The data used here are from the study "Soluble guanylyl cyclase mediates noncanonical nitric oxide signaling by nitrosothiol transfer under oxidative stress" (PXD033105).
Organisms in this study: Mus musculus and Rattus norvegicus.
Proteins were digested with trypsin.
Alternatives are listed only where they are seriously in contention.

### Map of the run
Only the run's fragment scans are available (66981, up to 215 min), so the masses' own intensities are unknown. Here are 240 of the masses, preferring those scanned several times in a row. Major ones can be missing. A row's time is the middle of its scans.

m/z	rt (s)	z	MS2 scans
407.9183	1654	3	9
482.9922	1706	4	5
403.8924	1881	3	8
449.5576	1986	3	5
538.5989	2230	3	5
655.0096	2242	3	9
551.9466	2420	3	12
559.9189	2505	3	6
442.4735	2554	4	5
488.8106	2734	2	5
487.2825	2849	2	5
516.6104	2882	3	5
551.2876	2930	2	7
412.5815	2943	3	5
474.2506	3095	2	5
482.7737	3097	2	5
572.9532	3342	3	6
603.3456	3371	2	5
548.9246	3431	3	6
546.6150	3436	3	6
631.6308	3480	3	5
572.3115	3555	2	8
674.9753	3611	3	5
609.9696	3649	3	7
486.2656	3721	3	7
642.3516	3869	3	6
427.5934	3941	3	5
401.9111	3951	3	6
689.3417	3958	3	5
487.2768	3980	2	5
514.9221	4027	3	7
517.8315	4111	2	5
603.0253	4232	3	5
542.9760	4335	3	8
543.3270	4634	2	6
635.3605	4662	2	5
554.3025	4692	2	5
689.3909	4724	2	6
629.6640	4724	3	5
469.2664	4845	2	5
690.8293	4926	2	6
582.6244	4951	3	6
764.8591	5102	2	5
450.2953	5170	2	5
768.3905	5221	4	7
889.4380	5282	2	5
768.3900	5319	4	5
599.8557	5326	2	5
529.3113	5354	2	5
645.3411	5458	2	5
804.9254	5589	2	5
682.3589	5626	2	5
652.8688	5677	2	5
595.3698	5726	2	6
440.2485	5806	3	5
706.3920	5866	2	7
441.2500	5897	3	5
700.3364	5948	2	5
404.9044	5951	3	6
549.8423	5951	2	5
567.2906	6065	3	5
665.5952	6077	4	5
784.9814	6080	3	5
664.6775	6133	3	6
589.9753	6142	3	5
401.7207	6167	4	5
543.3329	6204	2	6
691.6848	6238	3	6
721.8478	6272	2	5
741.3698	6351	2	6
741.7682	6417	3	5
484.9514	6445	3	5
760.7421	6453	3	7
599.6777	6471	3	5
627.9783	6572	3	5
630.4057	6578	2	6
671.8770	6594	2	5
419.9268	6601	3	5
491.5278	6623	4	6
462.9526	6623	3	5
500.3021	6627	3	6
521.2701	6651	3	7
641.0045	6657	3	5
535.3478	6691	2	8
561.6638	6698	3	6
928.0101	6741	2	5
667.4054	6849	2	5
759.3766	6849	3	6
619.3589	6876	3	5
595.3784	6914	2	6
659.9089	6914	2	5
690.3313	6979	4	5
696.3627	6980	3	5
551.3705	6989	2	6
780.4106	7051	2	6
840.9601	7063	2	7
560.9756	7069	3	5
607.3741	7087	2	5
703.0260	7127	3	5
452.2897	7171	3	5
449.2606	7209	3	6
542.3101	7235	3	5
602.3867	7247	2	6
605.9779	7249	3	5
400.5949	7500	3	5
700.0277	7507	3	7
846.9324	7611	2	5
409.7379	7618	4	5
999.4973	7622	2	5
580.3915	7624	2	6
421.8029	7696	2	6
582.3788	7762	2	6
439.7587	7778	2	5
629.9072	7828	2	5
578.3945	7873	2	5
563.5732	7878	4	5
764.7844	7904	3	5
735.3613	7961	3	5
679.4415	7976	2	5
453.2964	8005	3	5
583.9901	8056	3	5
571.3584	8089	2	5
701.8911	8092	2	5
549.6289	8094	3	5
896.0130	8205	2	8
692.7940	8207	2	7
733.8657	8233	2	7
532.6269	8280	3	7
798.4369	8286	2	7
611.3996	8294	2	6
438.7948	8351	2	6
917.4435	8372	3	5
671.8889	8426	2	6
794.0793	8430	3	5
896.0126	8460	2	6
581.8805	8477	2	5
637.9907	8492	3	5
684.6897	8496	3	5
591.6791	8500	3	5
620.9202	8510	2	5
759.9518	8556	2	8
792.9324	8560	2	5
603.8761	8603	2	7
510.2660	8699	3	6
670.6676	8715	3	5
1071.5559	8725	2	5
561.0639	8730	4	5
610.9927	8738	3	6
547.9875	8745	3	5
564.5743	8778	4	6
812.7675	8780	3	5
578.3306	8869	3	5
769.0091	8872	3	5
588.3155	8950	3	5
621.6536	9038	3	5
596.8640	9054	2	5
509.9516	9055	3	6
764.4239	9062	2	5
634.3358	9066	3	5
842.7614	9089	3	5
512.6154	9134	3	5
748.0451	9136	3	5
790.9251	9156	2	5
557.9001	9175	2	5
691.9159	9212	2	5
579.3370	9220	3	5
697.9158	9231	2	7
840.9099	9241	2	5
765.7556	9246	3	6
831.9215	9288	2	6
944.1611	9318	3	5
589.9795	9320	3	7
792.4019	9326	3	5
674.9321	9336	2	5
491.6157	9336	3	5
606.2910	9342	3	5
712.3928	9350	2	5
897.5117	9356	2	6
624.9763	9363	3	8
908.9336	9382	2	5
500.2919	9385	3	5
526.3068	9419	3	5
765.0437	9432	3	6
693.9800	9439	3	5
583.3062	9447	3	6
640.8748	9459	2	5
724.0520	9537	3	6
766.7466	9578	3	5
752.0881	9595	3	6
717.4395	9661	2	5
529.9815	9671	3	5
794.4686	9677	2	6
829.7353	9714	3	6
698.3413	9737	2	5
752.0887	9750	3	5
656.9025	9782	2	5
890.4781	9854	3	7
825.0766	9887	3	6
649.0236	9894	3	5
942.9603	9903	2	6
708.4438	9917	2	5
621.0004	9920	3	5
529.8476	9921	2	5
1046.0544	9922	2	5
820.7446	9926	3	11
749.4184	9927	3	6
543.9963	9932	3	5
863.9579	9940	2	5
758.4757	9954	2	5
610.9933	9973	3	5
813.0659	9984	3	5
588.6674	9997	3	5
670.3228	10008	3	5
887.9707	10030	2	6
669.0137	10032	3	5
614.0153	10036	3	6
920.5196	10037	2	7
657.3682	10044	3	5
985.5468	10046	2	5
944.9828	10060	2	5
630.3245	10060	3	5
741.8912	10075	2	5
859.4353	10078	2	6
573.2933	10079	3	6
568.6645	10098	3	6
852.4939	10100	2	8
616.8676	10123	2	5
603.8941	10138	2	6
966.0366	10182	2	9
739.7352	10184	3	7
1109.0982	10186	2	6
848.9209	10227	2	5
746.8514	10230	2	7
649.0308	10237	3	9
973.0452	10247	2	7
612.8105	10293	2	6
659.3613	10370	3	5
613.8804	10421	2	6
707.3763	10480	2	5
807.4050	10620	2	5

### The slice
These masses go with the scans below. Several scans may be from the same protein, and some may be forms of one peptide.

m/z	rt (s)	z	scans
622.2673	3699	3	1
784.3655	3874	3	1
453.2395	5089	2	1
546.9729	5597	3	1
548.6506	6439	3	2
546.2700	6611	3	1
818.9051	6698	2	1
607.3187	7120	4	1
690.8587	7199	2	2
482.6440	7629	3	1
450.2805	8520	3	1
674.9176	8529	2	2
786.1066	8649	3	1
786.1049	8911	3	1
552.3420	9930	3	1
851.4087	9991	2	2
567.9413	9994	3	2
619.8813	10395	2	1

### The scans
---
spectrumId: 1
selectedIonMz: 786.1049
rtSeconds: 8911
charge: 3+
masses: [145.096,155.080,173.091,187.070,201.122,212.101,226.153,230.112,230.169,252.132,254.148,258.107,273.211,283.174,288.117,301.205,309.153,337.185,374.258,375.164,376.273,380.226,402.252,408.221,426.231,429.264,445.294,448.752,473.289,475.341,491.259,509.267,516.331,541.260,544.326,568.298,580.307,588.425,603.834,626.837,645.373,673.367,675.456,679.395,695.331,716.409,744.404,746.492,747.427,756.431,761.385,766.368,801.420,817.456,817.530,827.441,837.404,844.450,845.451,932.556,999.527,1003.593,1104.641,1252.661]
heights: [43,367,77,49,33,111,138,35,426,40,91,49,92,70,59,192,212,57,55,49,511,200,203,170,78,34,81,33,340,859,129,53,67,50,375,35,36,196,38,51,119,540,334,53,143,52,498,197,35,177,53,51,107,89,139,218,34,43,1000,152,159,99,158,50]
Ion assignments: {"376.273": "y1 +K(tmt)", "475.341": "y2 +V", "588.425": "y3 +I", "675.456": "y4 +S", "746.492": "y5 +A", "817.530": "y6 +A", "932.556": "y7 +D", "1003.593": "y8 +A", "1104.641": "y9 +T", "679.395": "y12++ +PGV", "756.431": "y14++ +PG", "301.205": "b1 +(tmt)-A", "402.252": "b2 +T", "473.289": "b3 +A", "544.326": "b4 +A", "673.367": "b5 +E", "744.404": "b6 +A", "845.451": "b7 +T", "999.527": "b9 +PG", "1252.661": "b12 +PGV", "747.427": "y14-H2O++", "827.441": "b7-H2O", "273.211": "a1", "374.258": "a2", "445.294": "a3", "516.331": "a4", "645.373": "a5", "716.409": "a6", "817.456": "a7", "145.096": "internal TA-CO", "155.080": "internal PG", "173.091": "internal TA", "187.070": "internal AD", "201.122": "internal VT", "212.101": "internal GPG", "230.112": "internal AAS", "252.132": "internal PGP", "254.148": "internal PGV", "258.107": "internal ADA", "288.117": "internal TAD", "309.153": "internal PGPG", "408.221": "internal PGPGV", "426.231": "internal PGVTA", "509.267": "internal PGPGVT", "541.260": "internal PGVTAD", "230.169": "whole tag"}
Putative peptide: (tmt)-ATAAEATPGPGVTADAASIVK(tmt)
ID confidence: 0.99

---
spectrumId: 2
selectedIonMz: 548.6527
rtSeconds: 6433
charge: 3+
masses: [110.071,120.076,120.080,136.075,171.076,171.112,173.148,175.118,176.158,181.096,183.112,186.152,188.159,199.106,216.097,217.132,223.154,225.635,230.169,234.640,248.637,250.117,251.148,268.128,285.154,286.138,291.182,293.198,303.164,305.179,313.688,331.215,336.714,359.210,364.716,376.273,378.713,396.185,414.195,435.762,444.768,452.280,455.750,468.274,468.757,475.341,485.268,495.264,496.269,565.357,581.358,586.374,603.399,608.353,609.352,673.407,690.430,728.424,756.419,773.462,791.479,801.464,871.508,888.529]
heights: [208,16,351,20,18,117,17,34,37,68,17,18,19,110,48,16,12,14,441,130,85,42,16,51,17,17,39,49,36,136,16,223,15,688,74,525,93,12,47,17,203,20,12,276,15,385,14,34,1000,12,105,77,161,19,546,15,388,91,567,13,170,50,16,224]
Ion assignments: {"376.273": "y1 +K(tmt)", "475.341": "y2 +V", "603.399": "y3 +Q", "690.430": "y4 +S", "791.479": "y5 +T", "888.529": "y6 +P", "444.768": "y6++", "359.210": "b1 +(tmt)-E", "496.269": "b2 +H", "248.637": "b2++", "609.352": "b3 +L", "305.179": "b3++", "756.419": "b4 +F", "378.713": "b4++", "586.374": "y3-NH3", "673.407": "y4-NH3", "336.714": "y4-H2O++", "773.462": "y5-H2O", "871.508": "y6-NH3", "435.762": "y6-H2O++", "468.757": "b6-H2O++", "331.215": "a1", "468.274": "a2", "581.358": "a3", "728.424": "a4", "171.112": "internal PT-CO", "181.096": "internal PT-H2O", "199.106": "internal PT", "216.097": "internal SQ", "223.154": "internal HL-CO", "251.148": "internal HL", "268.128": "internal PTS-H2O", "286.138": "internal PTS", "414.195": "internal PTSQ", "110.071": "immonium H", "120.080": "immonium F", "230.169": "whole tag"}
Putative peptide: (tmt)-EHLFPTSQVK(tmt)
ID confidence: 0.99

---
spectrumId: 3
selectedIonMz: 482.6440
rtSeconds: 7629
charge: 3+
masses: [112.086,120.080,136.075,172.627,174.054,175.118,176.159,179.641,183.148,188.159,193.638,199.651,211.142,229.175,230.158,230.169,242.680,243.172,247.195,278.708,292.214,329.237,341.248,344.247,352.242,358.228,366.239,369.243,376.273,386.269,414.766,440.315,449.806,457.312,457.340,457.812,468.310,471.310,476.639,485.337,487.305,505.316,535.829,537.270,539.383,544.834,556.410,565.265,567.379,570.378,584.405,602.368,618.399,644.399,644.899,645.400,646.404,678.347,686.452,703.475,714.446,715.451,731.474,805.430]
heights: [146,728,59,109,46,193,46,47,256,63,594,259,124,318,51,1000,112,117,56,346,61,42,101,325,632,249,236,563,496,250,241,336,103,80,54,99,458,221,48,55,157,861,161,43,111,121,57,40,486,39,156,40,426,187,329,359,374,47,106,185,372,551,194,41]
Ion assignments: {"376.273": "y1 +K(tmt)", "505.316": "y2 +E", "618.399": "y3 +L", "715.451": "y4 +P", "358.228": "y4++", "386.269": "b1 +(tmt)-R", "193.638": "b1++", "485.337": "b2 +V", "243.172": "b2++", "584.405": "b3 +V", "731.474": "b4 +F", "366.239": "b4++", "414.766": "b5++ +P", "471.310": "b6++ +L", "535.829": "b7++ +E", "487.305": "y2-H2O", "468.310": "b2-NH3", "567.379": "b3-NH3", "714.446": "b4-NH3", "457.340": "a2", "556.410": "a3", "703.475": "a4", "476.639": "p-H2O+++", "183.148": "internal PL-CO", "211.142": "internal PL", "112.086": "immonium R-NH3", "120.080": "immonium F", "230.169": "whole tag"}
Putative peptide: (tmt)-RVVFPLEK(tmt)
ID confidence: 0.99

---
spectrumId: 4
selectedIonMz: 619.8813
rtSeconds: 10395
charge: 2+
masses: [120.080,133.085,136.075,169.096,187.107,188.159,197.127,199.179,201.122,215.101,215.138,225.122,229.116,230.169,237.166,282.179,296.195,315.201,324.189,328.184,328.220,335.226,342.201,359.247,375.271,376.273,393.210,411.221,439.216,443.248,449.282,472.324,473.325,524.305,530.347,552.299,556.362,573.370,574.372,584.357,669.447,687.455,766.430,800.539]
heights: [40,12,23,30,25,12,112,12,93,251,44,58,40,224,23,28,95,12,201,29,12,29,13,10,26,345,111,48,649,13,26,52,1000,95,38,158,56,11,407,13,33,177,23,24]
Ion assignments: -
Putative peptide: none found

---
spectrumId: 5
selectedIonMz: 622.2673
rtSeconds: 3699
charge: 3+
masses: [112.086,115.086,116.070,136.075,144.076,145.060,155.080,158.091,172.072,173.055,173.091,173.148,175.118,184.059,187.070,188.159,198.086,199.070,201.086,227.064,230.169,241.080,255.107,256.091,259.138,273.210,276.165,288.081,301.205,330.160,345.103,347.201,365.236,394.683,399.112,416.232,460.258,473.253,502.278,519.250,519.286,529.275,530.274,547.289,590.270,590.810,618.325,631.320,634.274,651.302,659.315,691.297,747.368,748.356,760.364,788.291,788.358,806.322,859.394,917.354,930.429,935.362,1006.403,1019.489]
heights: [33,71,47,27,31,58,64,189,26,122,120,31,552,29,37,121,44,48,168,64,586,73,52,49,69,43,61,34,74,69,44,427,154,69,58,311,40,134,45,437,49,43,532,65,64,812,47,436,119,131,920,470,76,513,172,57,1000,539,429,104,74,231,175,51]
Ion assignments: {"175.118": "y1 +R", "276.165": "y2 +T", "347.201": "y3 +A", "519.250": "y5 +GD", "634.274": "y6 +D", "691.297": "y7 +G", "806.322": "y8 +D", "935.362": "y9 +E", "1006.403": "y10 +A", "301.205": "b1 +(tmt)-A", "416.232": "b2 +D", "473.253": "b3 +G", "530.274": "b4 +G", "659.315": "b5 +E", "788.358": "b6 +E", "859.394": "b7 +A", "930.429": "b8 +A", "158.091": "y1-NH3", "259.138": "y2-NH3", "917.354": "y9-H2O", "273.210": "a1", "502.278": "a4", "631.320": "a5", "760.364": "a6", "145.060": "internal DG-CO", "155.080": "internal AT-H2O", "173.055": "internal DG", "173.091": "internal AT", "187.070": "internal GE", "201.086": "internal EA", "288.081": "internal DGD", "345.103": "internal DGDG", "112.086": "immonium R-NH3", "230.169": "whole tag"}
Putative peptide: (tmt)-ADGGEEAAEDGDGDATR
ID confidence: 0.99

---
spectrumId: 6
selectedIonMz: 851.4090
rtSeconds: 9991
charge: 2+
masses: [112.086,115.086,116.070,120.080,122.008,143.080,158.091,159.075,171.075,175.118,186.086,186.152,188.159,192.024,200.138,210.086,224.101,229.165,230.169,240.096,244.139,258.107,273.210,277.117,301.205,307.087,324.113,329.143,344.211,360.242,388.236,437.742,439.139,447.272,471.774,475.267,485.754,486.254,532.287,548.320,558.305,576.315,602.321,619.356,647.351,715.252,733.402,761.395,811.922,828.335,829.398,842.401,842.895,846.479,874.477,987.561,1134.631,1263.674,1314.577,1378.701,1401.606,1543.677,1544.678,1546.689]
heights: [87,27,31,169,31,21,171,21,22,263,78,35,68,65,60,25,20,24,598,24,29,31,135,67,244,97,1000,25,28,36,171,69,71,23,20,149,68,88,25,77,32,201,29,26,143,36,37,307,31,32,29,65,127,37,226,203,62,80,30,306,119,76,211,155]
Ion assignments: {"175.118": "y1 +R", "324.113": "y2 +C(mmts)", "439.139": "y3 +D", "715.252": "y5 +FE", "828.335": "y6 +I", "1314.577": "y11", "1401.606": "y12 +S", "301.205": "b1 +(tmt)-A", "388.236": "b2 +S", "475.267": "b3 +S", "576.315": "b4 +T", "647.351": "b5 +A", "761.395": "b6 +N", "874.477": "b7 +L", "987.561": "b8 +I", "1134.631": "b9 +F", "1263.674": "b10 +E", "1378.701": "b11 +D", "158.091": "y1-NH3", "307.087": "y2-NH3", "558.305": "b4-H2O", "273.210": "a1", "360.242": "a2", "447.272": "a3", "548.320": "a4", "619.356": "a5", "733.402": "a6", "846.479": "a7", "842.401": "p-H2O++", "842.895": "p-NH3++", "186.086": "internal AN", "277.117": "internal FE", "112.086": "immonium R-NH3", "120.080": "immonium F", "230.169": "whole tag"}
Putative peptide: (tmt)-ASSTANLIFEDC(mmts)R
ID confidence: 0.99

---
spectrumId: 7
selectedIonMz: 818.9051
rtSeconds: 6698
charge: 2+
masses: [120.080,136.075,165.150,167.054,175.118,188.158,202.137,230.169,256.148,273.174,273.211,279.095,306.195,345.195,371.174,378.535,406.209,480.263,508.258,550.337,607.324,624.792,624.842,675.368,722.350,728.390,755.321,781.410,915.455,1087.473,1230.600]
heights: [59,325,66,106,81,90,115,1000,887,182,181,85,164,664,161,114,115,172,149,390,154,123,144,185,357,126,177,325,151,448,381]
Ion assignments: {"550.337": "y3 +SSK(tmt)", "915.455": "y6 +YSD", "345.195": "b1 +(tmt)-D", "508.258": "b2 +Y", "607.324": "b3 +V", "722.350": "b4 +D", "1087.473": "b7 +YSD", "480.263": "a2", "136.075": "immonium Y", "230.169": "whole tag"}
Putative peptide: (tmt)-DYVDYSDSSK(tmt)
ID confidence: 0.99

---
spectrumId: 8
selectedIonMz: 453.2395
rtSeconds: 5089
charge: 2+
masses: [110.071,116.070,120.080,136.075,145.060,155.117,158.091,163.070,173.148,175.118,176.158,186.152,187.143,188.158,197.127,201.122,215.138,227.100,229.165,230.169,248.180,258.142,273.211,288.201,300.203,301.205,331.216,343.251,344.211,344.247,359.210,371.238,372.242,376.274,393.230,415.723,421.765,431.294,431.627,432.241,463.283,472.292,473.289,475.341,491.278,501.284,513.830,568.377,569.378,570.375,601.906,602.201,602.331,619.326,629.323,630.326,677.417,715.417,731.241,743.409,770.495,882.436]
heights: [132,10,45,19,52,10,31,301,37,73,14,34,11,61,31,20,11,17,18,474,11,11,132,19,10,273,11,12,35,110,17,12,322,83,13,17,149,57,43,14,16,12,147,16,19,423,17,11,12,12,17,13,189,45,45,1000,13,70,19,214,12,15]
Ion assignments: {"163.070": "y2 +SG", "301.205": "b1 +(tmt)-A", "372.242": "b2 +A", "501.284": "b3 +E", "630.326": "b4 +E", "743.409": "b5 +L", "145.060": "y2-H2O", "258.142": "y3-H2O", "273.211": "a1", "344.247": "a2", "473.289": "a3", "602.331": "a4", "715.417": "a5", "201.122": "internal LS", "230.169": "whole tag"}
Putative peptide: (tmt)-AAEELSG
ID confidence: 0.95

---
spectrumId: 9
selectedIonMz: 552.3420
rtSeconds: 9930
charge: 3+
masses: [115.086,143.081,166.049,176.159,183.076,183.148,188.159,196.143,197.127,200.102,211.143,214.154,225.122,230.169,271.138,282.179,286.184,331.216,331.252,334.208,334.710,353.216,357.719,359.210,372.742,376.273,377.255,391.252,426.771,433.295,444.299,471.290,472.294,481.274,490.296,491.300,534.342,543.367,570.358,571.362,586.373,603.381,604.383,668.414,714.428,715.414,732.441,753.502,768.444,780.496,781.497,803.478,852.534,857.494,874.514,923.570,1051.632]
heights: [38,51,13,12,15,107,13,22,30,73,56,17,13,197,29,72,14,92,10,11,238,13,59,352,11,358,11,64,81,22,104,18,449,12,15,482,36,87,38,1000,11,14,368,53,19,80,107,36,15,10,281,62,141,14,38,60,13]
Ion assignments: {"376.273": "y1 +K(tmt)", "491.300": "y2 +D", "604.383": "y3 +L", "732.441": "y4 +Q", "803.478": "y5 +A", "874.514": "y6 +A", "359.210": "b1 +(tmt)-E", "472.294": "b2 +L", "571.362": "b3 +V", "668.414": "b4 +P", "781.497": "b5 +I", "852.534": "b6 +A", "923.570": "b7 +A", "1051.632": "b8 +Q", "586.373": "y3-H2O", "714.428": "y4-H2O", "715.414": "y4-NH3", "357.719": "y4-H2O++", "857.494": "y6-NH3", "331.216": "a1", "444.299": "a2", "543.367": "a3", "753.502": "a5", "115.086": "internal AA-CO", "143.081": "internal AA", "183.148": "internal PI-CO", "197.127": "internal VP", "200.102": "internal AQ", "211.143": "internal PI", "271.138": "internal AAQ", "282.179": "internal PIA", "353.216": "internal PIAA", "481.274": "internal PIAAQ", "230.169": "whole tag"}
Putative peptide: (tmt)-ELVPIAAQLDK(tmt)
ID confidence: 0.99

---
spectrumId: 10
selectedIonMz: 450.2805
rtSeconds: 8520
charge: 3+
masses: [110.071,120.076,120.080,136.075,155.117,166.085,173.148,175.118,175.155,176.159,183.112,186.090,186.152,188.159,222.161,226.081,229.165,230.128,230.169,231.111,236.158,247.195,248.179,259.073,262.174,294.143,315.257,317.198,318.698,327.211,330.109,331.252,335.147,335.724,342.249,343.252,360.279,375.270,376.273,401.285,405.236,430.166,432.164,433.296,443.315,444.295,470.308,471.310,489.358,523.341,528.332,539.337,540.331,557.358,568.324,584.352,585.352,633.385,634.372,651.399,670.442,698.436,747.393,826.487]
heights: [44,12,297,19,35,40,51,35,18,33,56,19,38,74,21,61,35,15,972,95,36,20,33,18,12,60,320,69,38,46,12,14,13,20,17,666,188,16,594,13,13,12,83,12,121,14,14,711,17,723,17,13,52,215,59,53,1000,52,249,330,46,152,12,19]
Ion assignments: {"376.273": "y1 +K(tmt)", "523.341": "y2 +F", "262.174": "y2++", "651.399": "y3 +Q", "343.252": "b1 +(tmt)-L", "471.310": "b2 +Q", "585.352": "b3 +N", "698.436": "b4 +I", "826.487": "b5 +Q", "633.385": "y3-H2O", "634.372": "y3-NH3", "568.324": "b3-NH3", "315.257": "a1", "443.315": "a2", "557.358": "a3", "670.442": "a4", "120.080": "immonium F", "230.169": "whole tag"}
Putative peptide: (tmt)-LQNIQFK(tmt)
ID confidence: 0.99

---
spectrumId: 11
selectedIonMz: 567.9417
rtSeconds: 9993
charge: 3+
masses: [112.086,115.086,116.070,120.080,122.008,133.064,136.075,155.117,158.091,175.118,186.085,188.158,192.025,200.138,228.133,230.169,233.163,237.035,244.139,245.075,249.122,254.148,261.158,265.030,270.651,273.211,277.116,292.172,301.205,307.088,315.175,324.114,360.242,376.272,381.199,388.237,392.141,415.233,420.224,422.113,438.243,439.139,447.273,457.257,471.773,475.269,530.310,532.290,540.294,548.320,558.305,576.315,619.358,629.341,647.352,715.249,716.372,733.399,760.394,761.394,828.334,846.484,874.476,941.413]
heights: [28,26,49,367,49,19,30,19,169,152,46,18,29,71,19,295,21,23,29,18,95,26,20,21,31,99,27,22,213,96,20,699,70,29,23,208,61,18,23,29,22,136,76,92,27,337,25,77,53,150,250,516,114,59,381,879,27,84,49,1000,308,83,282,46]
The same neutral mass as scan 6, in a different charge state and at about the same time. The peaks in common include that scan's b5, b6, b7, y1, y2, y3, y5 and y6.
Ion assignments: {"175.118": "y1 +R", "324.114": "y2 +C(mmts)", "439.139": "y3 +D", "715.249": "y5 +FE", "828.334": "y6 +I", "941.413": "y7 +L", "301.205": "b1 +(tmt)-A", "388.237": "b2 +S", "475.269": "b3 +S", "576.315": "b4 +T", "647.352": "b5 +A", "761.394": "b6 +N", "874.476": "b7 +L", "158.091": "y1-NH3", "307.088": "y2-NH3", "422.113": "y3-NH3", "457.257": "b3-H2O", "558.305": "b4-H2O", "629.341": "b5-H2O", "273.211": "a1", "360.242": "a2", "447.273": "a3", "548.320": "a4", "619.358": "a5", "733.399": "a6", "846.484": "a7", "186.085": "internal AN", "200.138": "internal NL-CO", "228.133": "internal NL", "233.163": "internal IF-CO", "237.035": "internal DC(mmts)-CO", "245.075": "internal ED", "249.122": "internal FE-CO", "261.158": "internal IF", "265.030": "internal DC(mmts)", "277.116": "internal FE", "392.141": "internal FED", "112.086": "immonium R-NH3", "120.080": "immonium F", "230.169": "whole tag"}
Putative peptide: (tmt)-ASSTANLIFEDC(mmts)R
ID confidence: 0.99

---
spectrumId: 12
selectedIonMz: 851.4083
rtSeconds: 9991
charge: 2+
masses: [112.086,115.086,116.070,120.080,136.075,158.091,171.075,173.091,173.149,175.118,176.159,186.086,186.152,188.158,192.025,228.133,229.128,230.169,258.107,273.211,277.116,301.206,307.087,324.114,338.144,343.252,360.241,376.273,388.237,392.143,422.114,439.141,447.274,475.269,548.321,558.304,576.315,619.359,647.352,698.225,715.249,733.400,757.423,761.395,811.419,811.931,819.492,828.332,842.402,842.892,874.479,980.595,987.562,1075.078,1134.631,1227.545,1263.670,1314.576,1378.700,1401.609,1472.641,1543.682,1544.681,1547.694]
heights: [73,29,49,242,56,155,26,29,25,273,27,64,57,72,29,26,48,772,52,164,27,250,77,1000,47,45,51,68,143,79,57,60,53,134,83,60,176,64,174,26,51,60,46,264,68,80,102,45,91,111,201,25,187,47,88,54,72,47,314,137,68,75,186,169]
The same neutral mass as scan 11, in a different charge state and at about the same time. The peaks in common include scan 11's b5, b6, b7, y1, y2, y3, y5 and y6.
Ion assignments: {"175.118": "y1 +R", "324.114": "y2 +C(mmts)", "439.141": "y3 +D", "715.249": "y5 +FE", "828.332": "y6 +I", "1227.545": "y10", "1314.576": "y11 +S", "1401.609": "y12 +S", "301.206": "b1 +(tmt)-A", "388.237": "b2 +S", "475.269": "b3 +S", "576.315": "b4 +T", "647.352": "b5 +A", "761.395": "b6 +N", "874.479": "b7 +L", "987.562": "b8 +I", "1134.631": "b9 +F", "1263.670": "b10 +E", "1378.700": "b11 +D", "158.091": "y1-NH3", "307.087": "y2-NH3", "422.114": "y3-NH3", "698.225": "y5-NH3", "558.304": "b4-H2O", "273.211": "a1", "360.241": "a2", "447.274": "a3", "548.321": "a4", "619.359": "a5", "733.400": "a6", "842.402": "p-H2O++", "842.892": "p-NH3++", "173.091": "internal TA", "186.086": "internal AN", "228.133": "internal NL", "277.116": "internal FE", "392.143": "internal FED", "112.086": "immonium R-NH3", "120.080": "immonium F", "230.169": "whole tag"}
Putative peptide: (tmt)-ASSTANLIFEDC(mmts)R
ID confidence: 0.99

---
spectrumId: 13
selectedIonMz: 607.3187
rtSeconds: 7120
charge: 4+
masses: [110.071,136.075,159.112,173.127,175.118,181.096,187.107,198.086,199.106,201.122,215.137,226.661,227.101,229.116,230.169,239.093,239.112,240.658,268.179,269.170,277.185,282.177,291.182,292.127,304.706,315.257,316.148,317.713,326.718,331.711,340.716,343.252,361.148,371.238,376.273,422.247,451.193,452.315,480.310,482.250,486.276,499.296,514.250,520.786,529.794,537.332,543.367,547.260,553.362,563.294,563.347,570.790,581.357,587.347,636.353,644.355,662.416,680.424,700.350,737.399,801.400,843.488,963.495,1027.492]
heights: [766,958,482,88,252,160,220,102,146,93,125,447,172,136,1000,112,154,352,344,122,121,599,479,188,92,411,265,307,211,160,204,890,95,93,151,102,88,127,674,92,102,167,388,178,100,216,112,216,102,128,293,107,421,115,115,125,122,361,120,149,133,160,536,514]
Ion assignments: {"175.118": "y1 +R", "563.294": "y4 +QM(ox)L", "700.350": "y5 +H", "801.400": "y6 +T", "1027.492": "y8 +PE", "514.250": "y8++", "570.790": "y9++ +L", "343.252": "b1 +(tmt)-L", "480.310": "b2 +H", "240.658": "b2++", "581.357": "b3 +T", "291.182": "b3++", "680.424": "b4 +V", "340.716": "b4++", "843.488": "b5 +Y", "422.247": "b5++", "486.276": "b6++ +Q", "529.794": "b7++ +S", "371.238": "y3-CH4SO", "499.296": "y4-CH4SO", "636.353": "y5-CH4SO", "737.399": "y6-CH4SO", "963.495": "y8-CH4SO", "482.250": "y8-CH4SO++", "563.347": "b3-H2O", "282.177": "b3-H2O++", "662.416": "b4-H2O", "331.711": "b4-H2O++", "520.786": "b7-H2O++", "315.257": "a1", "452.315": "a2", "553.362": "a3", "159.112": "internal SV-CO", "173.127": "internal TV-CO", "187.107": "internal SV", "199.106": "internal PE-CO", "201.122": "internal TV", "227.101": "internal PE", "229.116": "internal VE", "239.112": "internal HT", "292.127": "internal YQ", "316.148": "internal SVE", "110.071": "immonium H", "136.075": "immonium Y", "230.169": "whole tag"}
Putative peptide: (tmt)-LHTVYQSVELPETHQM(ox)LR
ID confidence: 0.99

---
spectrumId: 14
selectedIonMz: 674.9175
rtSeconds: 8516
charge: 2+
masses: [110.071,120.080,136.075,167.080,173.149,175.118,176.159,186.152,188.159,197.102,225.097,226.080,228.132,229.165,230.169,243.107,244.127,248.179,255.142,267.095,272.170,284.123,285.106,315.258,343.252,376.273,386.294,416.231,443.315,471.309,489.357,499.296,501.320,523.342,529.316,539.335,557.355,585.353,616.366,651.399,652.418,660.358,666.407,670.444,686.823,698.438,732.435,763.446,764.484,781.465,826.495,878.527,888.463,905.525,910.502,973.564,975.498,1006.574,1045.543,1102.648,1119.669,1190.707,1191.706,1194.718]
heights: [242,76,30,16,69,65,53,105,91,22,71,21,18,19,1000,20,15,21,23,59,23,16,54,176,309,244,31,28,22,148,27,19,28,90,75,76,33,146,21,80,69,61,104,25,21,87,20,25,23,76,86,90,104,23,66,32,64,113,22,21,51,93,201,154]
Same neutral mass as scan 10, at another charge and at about the same time. Recurring here: scan 10's b1, b2, b3, b4, b5, y1, y2 and y3.
Ion assignments: {"376.273": "y1 +K(tmt)", "523.342": "y2 +F", "651.399": "y3 +Q", "764.484": "y4 +I", "878.527": "y5 +N", "1006.574": "y6 +Q", "343.252": "b1 +(tmt)-L", "471.309": "b2 +Q", "585.353": "b3 +N", "698.438": "b4 +I", "826.495": "b5 +Q", "973.564": "b6 +F", "315.258": "a1", "443.315": "a2", "557.355": "a3", "670.444": "a4", "666.407": "p-NH3++", "120.080": "immonium F", "230.169": "whole tag"}
Putative peptide: (tmt)-LQNIQFK(tmt)
ID confidence: 0.99

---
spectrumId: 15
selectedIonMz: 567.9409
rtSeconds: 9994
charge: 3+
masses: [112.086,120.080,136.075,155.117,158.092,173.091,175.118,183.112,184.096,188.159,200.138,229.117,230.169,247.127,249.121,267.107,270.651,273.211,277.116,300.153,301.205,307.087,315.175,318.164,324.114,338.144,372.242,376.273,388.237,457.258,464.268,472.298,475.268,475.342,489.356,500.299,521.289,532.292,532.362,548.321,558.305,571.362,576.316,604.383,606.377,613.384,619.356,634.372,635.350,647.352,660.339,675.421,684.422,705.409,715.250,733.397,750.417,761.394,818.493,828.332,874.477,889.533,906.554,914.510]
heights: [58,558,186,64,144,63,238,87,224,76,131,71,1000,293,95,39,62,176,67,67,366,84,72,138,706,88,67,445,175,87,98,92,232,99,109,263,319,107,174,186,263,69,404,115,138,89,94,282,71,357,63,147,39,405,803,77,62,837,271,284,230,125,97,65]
Same neutral mass as scan 12, in a different charge state and at about the same time. Recurring here: scan 12's b4, b5, b6, b7, y1, y2, y5 and y6.
Ion assignments: {"175.118": "y1 +R", "324.114": "y2 +C(mmts)", "715.250": "y5 +FED", "828.332": "y6 +I", "301.205": "b1 +(tmt)-A", "388.237": "b2 +S", "475.268": "b3 +S", "576.316": "b4 +T", "647.352": "b5 +A", "761.394": "b6 +N", "874.477": "b7 +L", "158.092": "y1-NH3", "307.087": "y2-NH3", "457.258": "b3-H2O", "558.305": "b4-H2O", "273.211": "a1", "548.321": "a4", "619.356": "a5", "733.397": "a6", "173.091": "internal TA", "249.121": "internal FE-CO", "277.116": "internal FE", "112.086": "immonium R-NH3", "120.080": "immonium F", "230.169": "whole tag"}
Putative peptide: (tmt)-ASSTANLIFEDC(mmts)R
ID confidence: 0.99

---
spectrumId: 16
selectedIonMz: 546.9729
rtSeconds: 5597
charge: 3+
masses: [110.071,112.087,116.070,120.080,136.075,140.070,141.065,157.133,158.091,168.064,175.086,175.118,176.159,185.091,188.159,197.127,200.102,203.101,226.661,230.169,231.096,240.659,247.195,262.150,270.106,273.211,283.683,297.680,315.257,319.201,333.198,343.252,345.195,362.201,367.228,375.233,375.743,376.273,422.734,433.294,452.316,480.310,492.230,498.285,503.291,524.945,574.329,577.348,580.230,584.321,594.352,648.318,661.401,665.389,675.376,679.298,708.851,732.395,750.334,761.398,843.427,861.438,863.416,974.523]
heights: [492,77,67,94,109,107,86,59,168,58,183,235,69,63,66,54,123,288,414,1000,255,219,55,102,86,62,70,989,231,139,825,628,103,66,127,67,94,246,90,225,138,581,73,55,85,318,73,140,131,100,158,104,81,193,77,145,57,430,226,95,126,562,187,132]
Ion assignments: {"175.118": "y1 +R", "262.150": "y2 +S", "375.233": "y3 +L", "503.291": "y4 +Q", "574.329": "y5 +A", "675.376": "y6 +T", "732.395": "y7 +G", "861.438": "y8 +E", "974.523": "y9 +I", "343.252": "b1 +(tmt)-L", "480.310": "b2 +H", "240.659": "b2++", "594.352": "b3 +N", "297.680": "b3++", "665.389": "b4 +A", "333.198": "b4++", "158.091": "y1-NH3", "843.427": "y8-H2O", "315.257": "a1", "452.316": "a2", "200.102": "internal AQ", "110.071": "immonium H", "112.087": "immonium R-NH3", "230.169": "whole tag"}
Putative peptide: (tmt)-LHNAIEGTAQLSR
ID confidence: 0.99

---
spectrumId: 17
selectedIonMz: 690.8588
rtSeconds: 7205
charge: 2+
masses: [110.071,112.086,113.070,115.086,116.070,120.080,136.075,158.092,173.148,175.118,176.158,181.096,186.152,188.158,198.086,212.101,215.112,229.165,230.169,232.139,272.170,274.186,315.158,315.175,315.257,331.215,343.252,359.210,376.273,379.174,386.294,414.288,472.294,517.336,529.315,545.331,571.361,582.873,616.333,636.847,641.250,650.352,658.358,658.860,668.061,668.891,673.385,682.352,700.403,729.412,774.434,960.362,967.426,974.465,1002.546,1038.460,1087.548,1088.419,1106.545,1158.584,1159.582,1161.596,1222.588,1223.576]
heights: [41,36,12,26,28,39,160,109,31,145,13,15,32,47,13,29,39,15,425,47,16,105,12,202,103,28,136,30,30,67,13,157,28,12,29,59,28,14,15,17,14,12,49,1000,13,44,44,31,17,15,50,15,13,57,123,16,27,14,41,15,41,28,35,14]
Ion assignments: {"175.118": "y1 +R", "232.139": "y2 +G", "379.174": "y3 +M(ox)", "967.426": "y8", "1038.460": "y9 +A", "343.252": "b1 +(tmt)-I", "414.288": "b2 +A", "545.331": "b3 +M", "673.385": "b4 +Q", "774.434": "b5 +T", "1002.546": "b7 +LD", "158.092": "y1-NH3", "215.112": "y2-NH3", "315.175": "y3-CH4SO", "974.465": "y9-CH4SO", "315.257": "a1", "386.294": "a2", "517.336": "a3", "658.860": "p-CH4SO++", "112.086": "immonium R-NH3", "230.169": "whole tag"}
Putative peptide: (tmt)-IAMQTLDM(ox)GR
ID confidence: 0.99

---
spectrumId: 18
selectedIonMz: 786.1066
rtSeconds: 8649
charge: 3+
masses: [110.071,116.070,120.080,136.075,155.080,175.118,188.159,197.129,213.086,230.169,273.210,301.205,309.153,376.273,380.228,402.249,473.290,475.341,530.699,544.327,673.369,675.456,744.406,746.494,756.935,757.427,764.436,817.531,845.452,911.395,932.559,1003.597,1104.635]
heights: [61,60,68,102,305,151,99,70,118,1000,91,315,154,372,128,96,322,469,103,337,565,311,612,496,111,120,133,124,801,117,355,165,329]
The same precursor as scan 1, but 4 min earlier. Recurring here: scan 1's y1, y2, y4, y5, y6, y7, y8 and y9.
Ion assignments: {"376.273": "y1 +K(tmt)", "475.341": "y2 +V", "675.456": "y4 +SI", "746.494": "y5 +A", "817.531": "y6 +A", "932.559": "y7 +D", "1003.597": "y8 +A", "1104.635": "y9 +T", "301.205": "b1 +(tmt)-A", "402.249": "b2 +T", "473.290": "b3 +A", "544.327": "b4 +A", "673.369": "b5 +E", "744.406": "b6 +A", "845.452": "b7 +T", "273.210": "a1", "155.080": "internal PG", "309.153": "internal PGPG", "230.169": "whole tag"}
Putative peptide: (tmt)-ATAAEATPGPGVTADAASIVK(tmt)
ID confidence: 0.99

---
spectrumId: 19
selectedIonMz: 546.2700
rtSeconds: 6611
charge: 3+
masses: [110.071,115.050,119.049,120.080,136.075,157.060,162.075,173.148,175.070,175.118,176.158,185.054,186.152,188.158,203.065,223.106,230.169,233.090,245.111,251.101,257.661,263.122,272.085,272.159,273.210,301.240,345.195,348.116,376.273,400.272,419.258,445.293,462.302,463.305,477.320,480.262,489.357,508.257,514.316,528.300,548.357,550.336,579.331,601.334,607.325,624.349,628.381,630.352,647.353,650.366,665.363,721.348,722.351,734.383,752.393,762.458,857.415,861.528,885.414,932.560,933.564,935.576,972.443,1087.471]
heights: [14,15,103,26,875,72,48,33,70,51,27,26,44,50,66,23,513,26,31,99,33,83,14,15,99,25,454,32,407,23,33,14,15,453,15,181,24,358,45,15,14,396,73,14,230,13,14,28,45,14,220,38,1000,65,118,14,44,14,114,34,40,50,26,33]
The same neutral mass as scan 7, in a different charge state. The peaks in common include that scan's b1, b2, b3, b4, b7 and y3.
Ion assignments: {"376.273": "y1 +K(tmt)", "463.305": "y2 +S", "550.336": "y3 +S", "665.363": "y4 +D", "752.393": "y5 +S", "345.195": "b1 +(tmt)-D", "508.257": "b2 +Y", "607.325": "b3 +V", "722.351": "b4 +D", "885.414": "b5 +Y", "972.443": "b6 +S", "1087.471": "b7 +D", "445.293": "y2-H2O", "647.353": "y4-H2O", "734.383": "y5-H2O", "480.262": "a2", "579.331": "a3", "857.415": "a5", "157.060": "internal SS-H2O", "175.070": "internal SS", "185.054": "internal SD-H2O", "203.065": "internal SD", "223.106": "internal YS-CO", "233.090": "internal YS-H2O", "251.101": "internal YS", "136.075": "immonium Y", "230.169": "whole tag"}
Putative peptide: (tmt)-DYVDYSDSSK(tmt)
ID confidence: 0.99

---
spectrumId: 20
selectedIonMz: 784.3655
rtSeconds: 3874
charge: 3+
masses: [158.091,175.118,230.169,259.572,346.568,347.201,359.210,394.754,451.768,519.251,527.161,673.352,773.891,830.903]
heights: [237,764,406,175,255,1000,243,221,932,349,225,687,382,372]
Against scan 5, this peptide measures about 486.29 Da heavier. Recurring here: that scan's y1, y3 and y5.
Ion assignments: {"175.118": "y1 +R", "347.201": "y3 +AT", "519.251": "y5 +GD", "359.210": "b1 +(tmt)-E", "451.768": "b4++ +K(tmt)AD", "673.352": "b9++", "830.903": "b12++ +AED", "158.091": "y1-NH3", "230.169": "whole tag"}
Putative peptide: (tmt)-EK(tmt)ADGGEEAAEDGDGDATR
ID confidence: 0.90

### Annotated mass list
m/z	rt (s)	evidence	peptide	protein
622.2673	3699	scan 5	(tmt)-ADGGEEAAEDGDGDATR	Dkc1
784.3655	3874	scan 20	(tmt)-EK(tmt)ADGGEEAAEDGDGDATR	Dkc1
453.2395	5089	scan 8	(tmt)-AAEELSG	Dkc1
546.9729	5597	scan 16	(tmt)-LHNAIEGTAQLSR	Dkc1
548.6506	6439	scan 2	(tmt)-EHLFPTSQVK(tmt)	Acads
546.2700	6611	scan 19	(tmt)-DYVDYSDSSK(tmt)	Dkc1
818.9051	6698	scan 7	(tmt)-DYVDYSDSSK(tmt)	Dkc1
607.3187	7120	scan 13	(tmt)-LHTVYQSVELPETHQM(ox)LR	Acads
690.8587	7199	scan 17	(tmt)-IAMQTLDM(ox)GR	Acads
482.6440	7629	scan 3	(tmt)-RVVFPLEK(tmt)	Dkc1
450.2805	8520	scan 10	(tmt)-LQNIQFK(tmt)	Acads
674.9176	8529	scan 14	(tmt)-LQNIQFK(tmt)	Acads
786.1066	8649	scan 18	(tmt)-ATAAEATPGPGVTADAASIVK(tmt)	Dkc1
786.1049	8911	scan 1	(tmt)-ATAAEATPGPGVTADAASIVK(tmt)	Dkc1
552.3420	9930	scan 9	(tmt)-ELVPIAAQLDK(tmt)	Acads
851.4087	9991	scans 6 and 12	(tmt)-ASSTANLIFEDC(mmts)R	Acads
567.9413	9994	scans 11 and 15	(tmt)-ASSTANLIFEDC(mmts)R	Acads
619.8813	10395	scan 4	unlabelled	-

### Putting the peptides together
- Scans 1, 3, 5, 7, 8, 16, 18, 19 and 20: 7 peptides of H/ACA ribonucleoprotein complex subunit DKC1 (Dkc1, P40615, Rattus norvegicus). These scans cover residues 160-172, 285-292, 416-425, 427-447, 476-494 and 503-509 of its 509 residues.
- Scans 2, 6, 9, 10, 11, 12, 13, 14, 15 and 17: 6 peptides of Short-chain specific acyl-CoA dehydrogenase, mitochondrial (Acads, P15651, Rattus norvegicus). These scans cover residues 25-42, 52-72, 235-247, 263-272 and 307-313 of its 412 residues.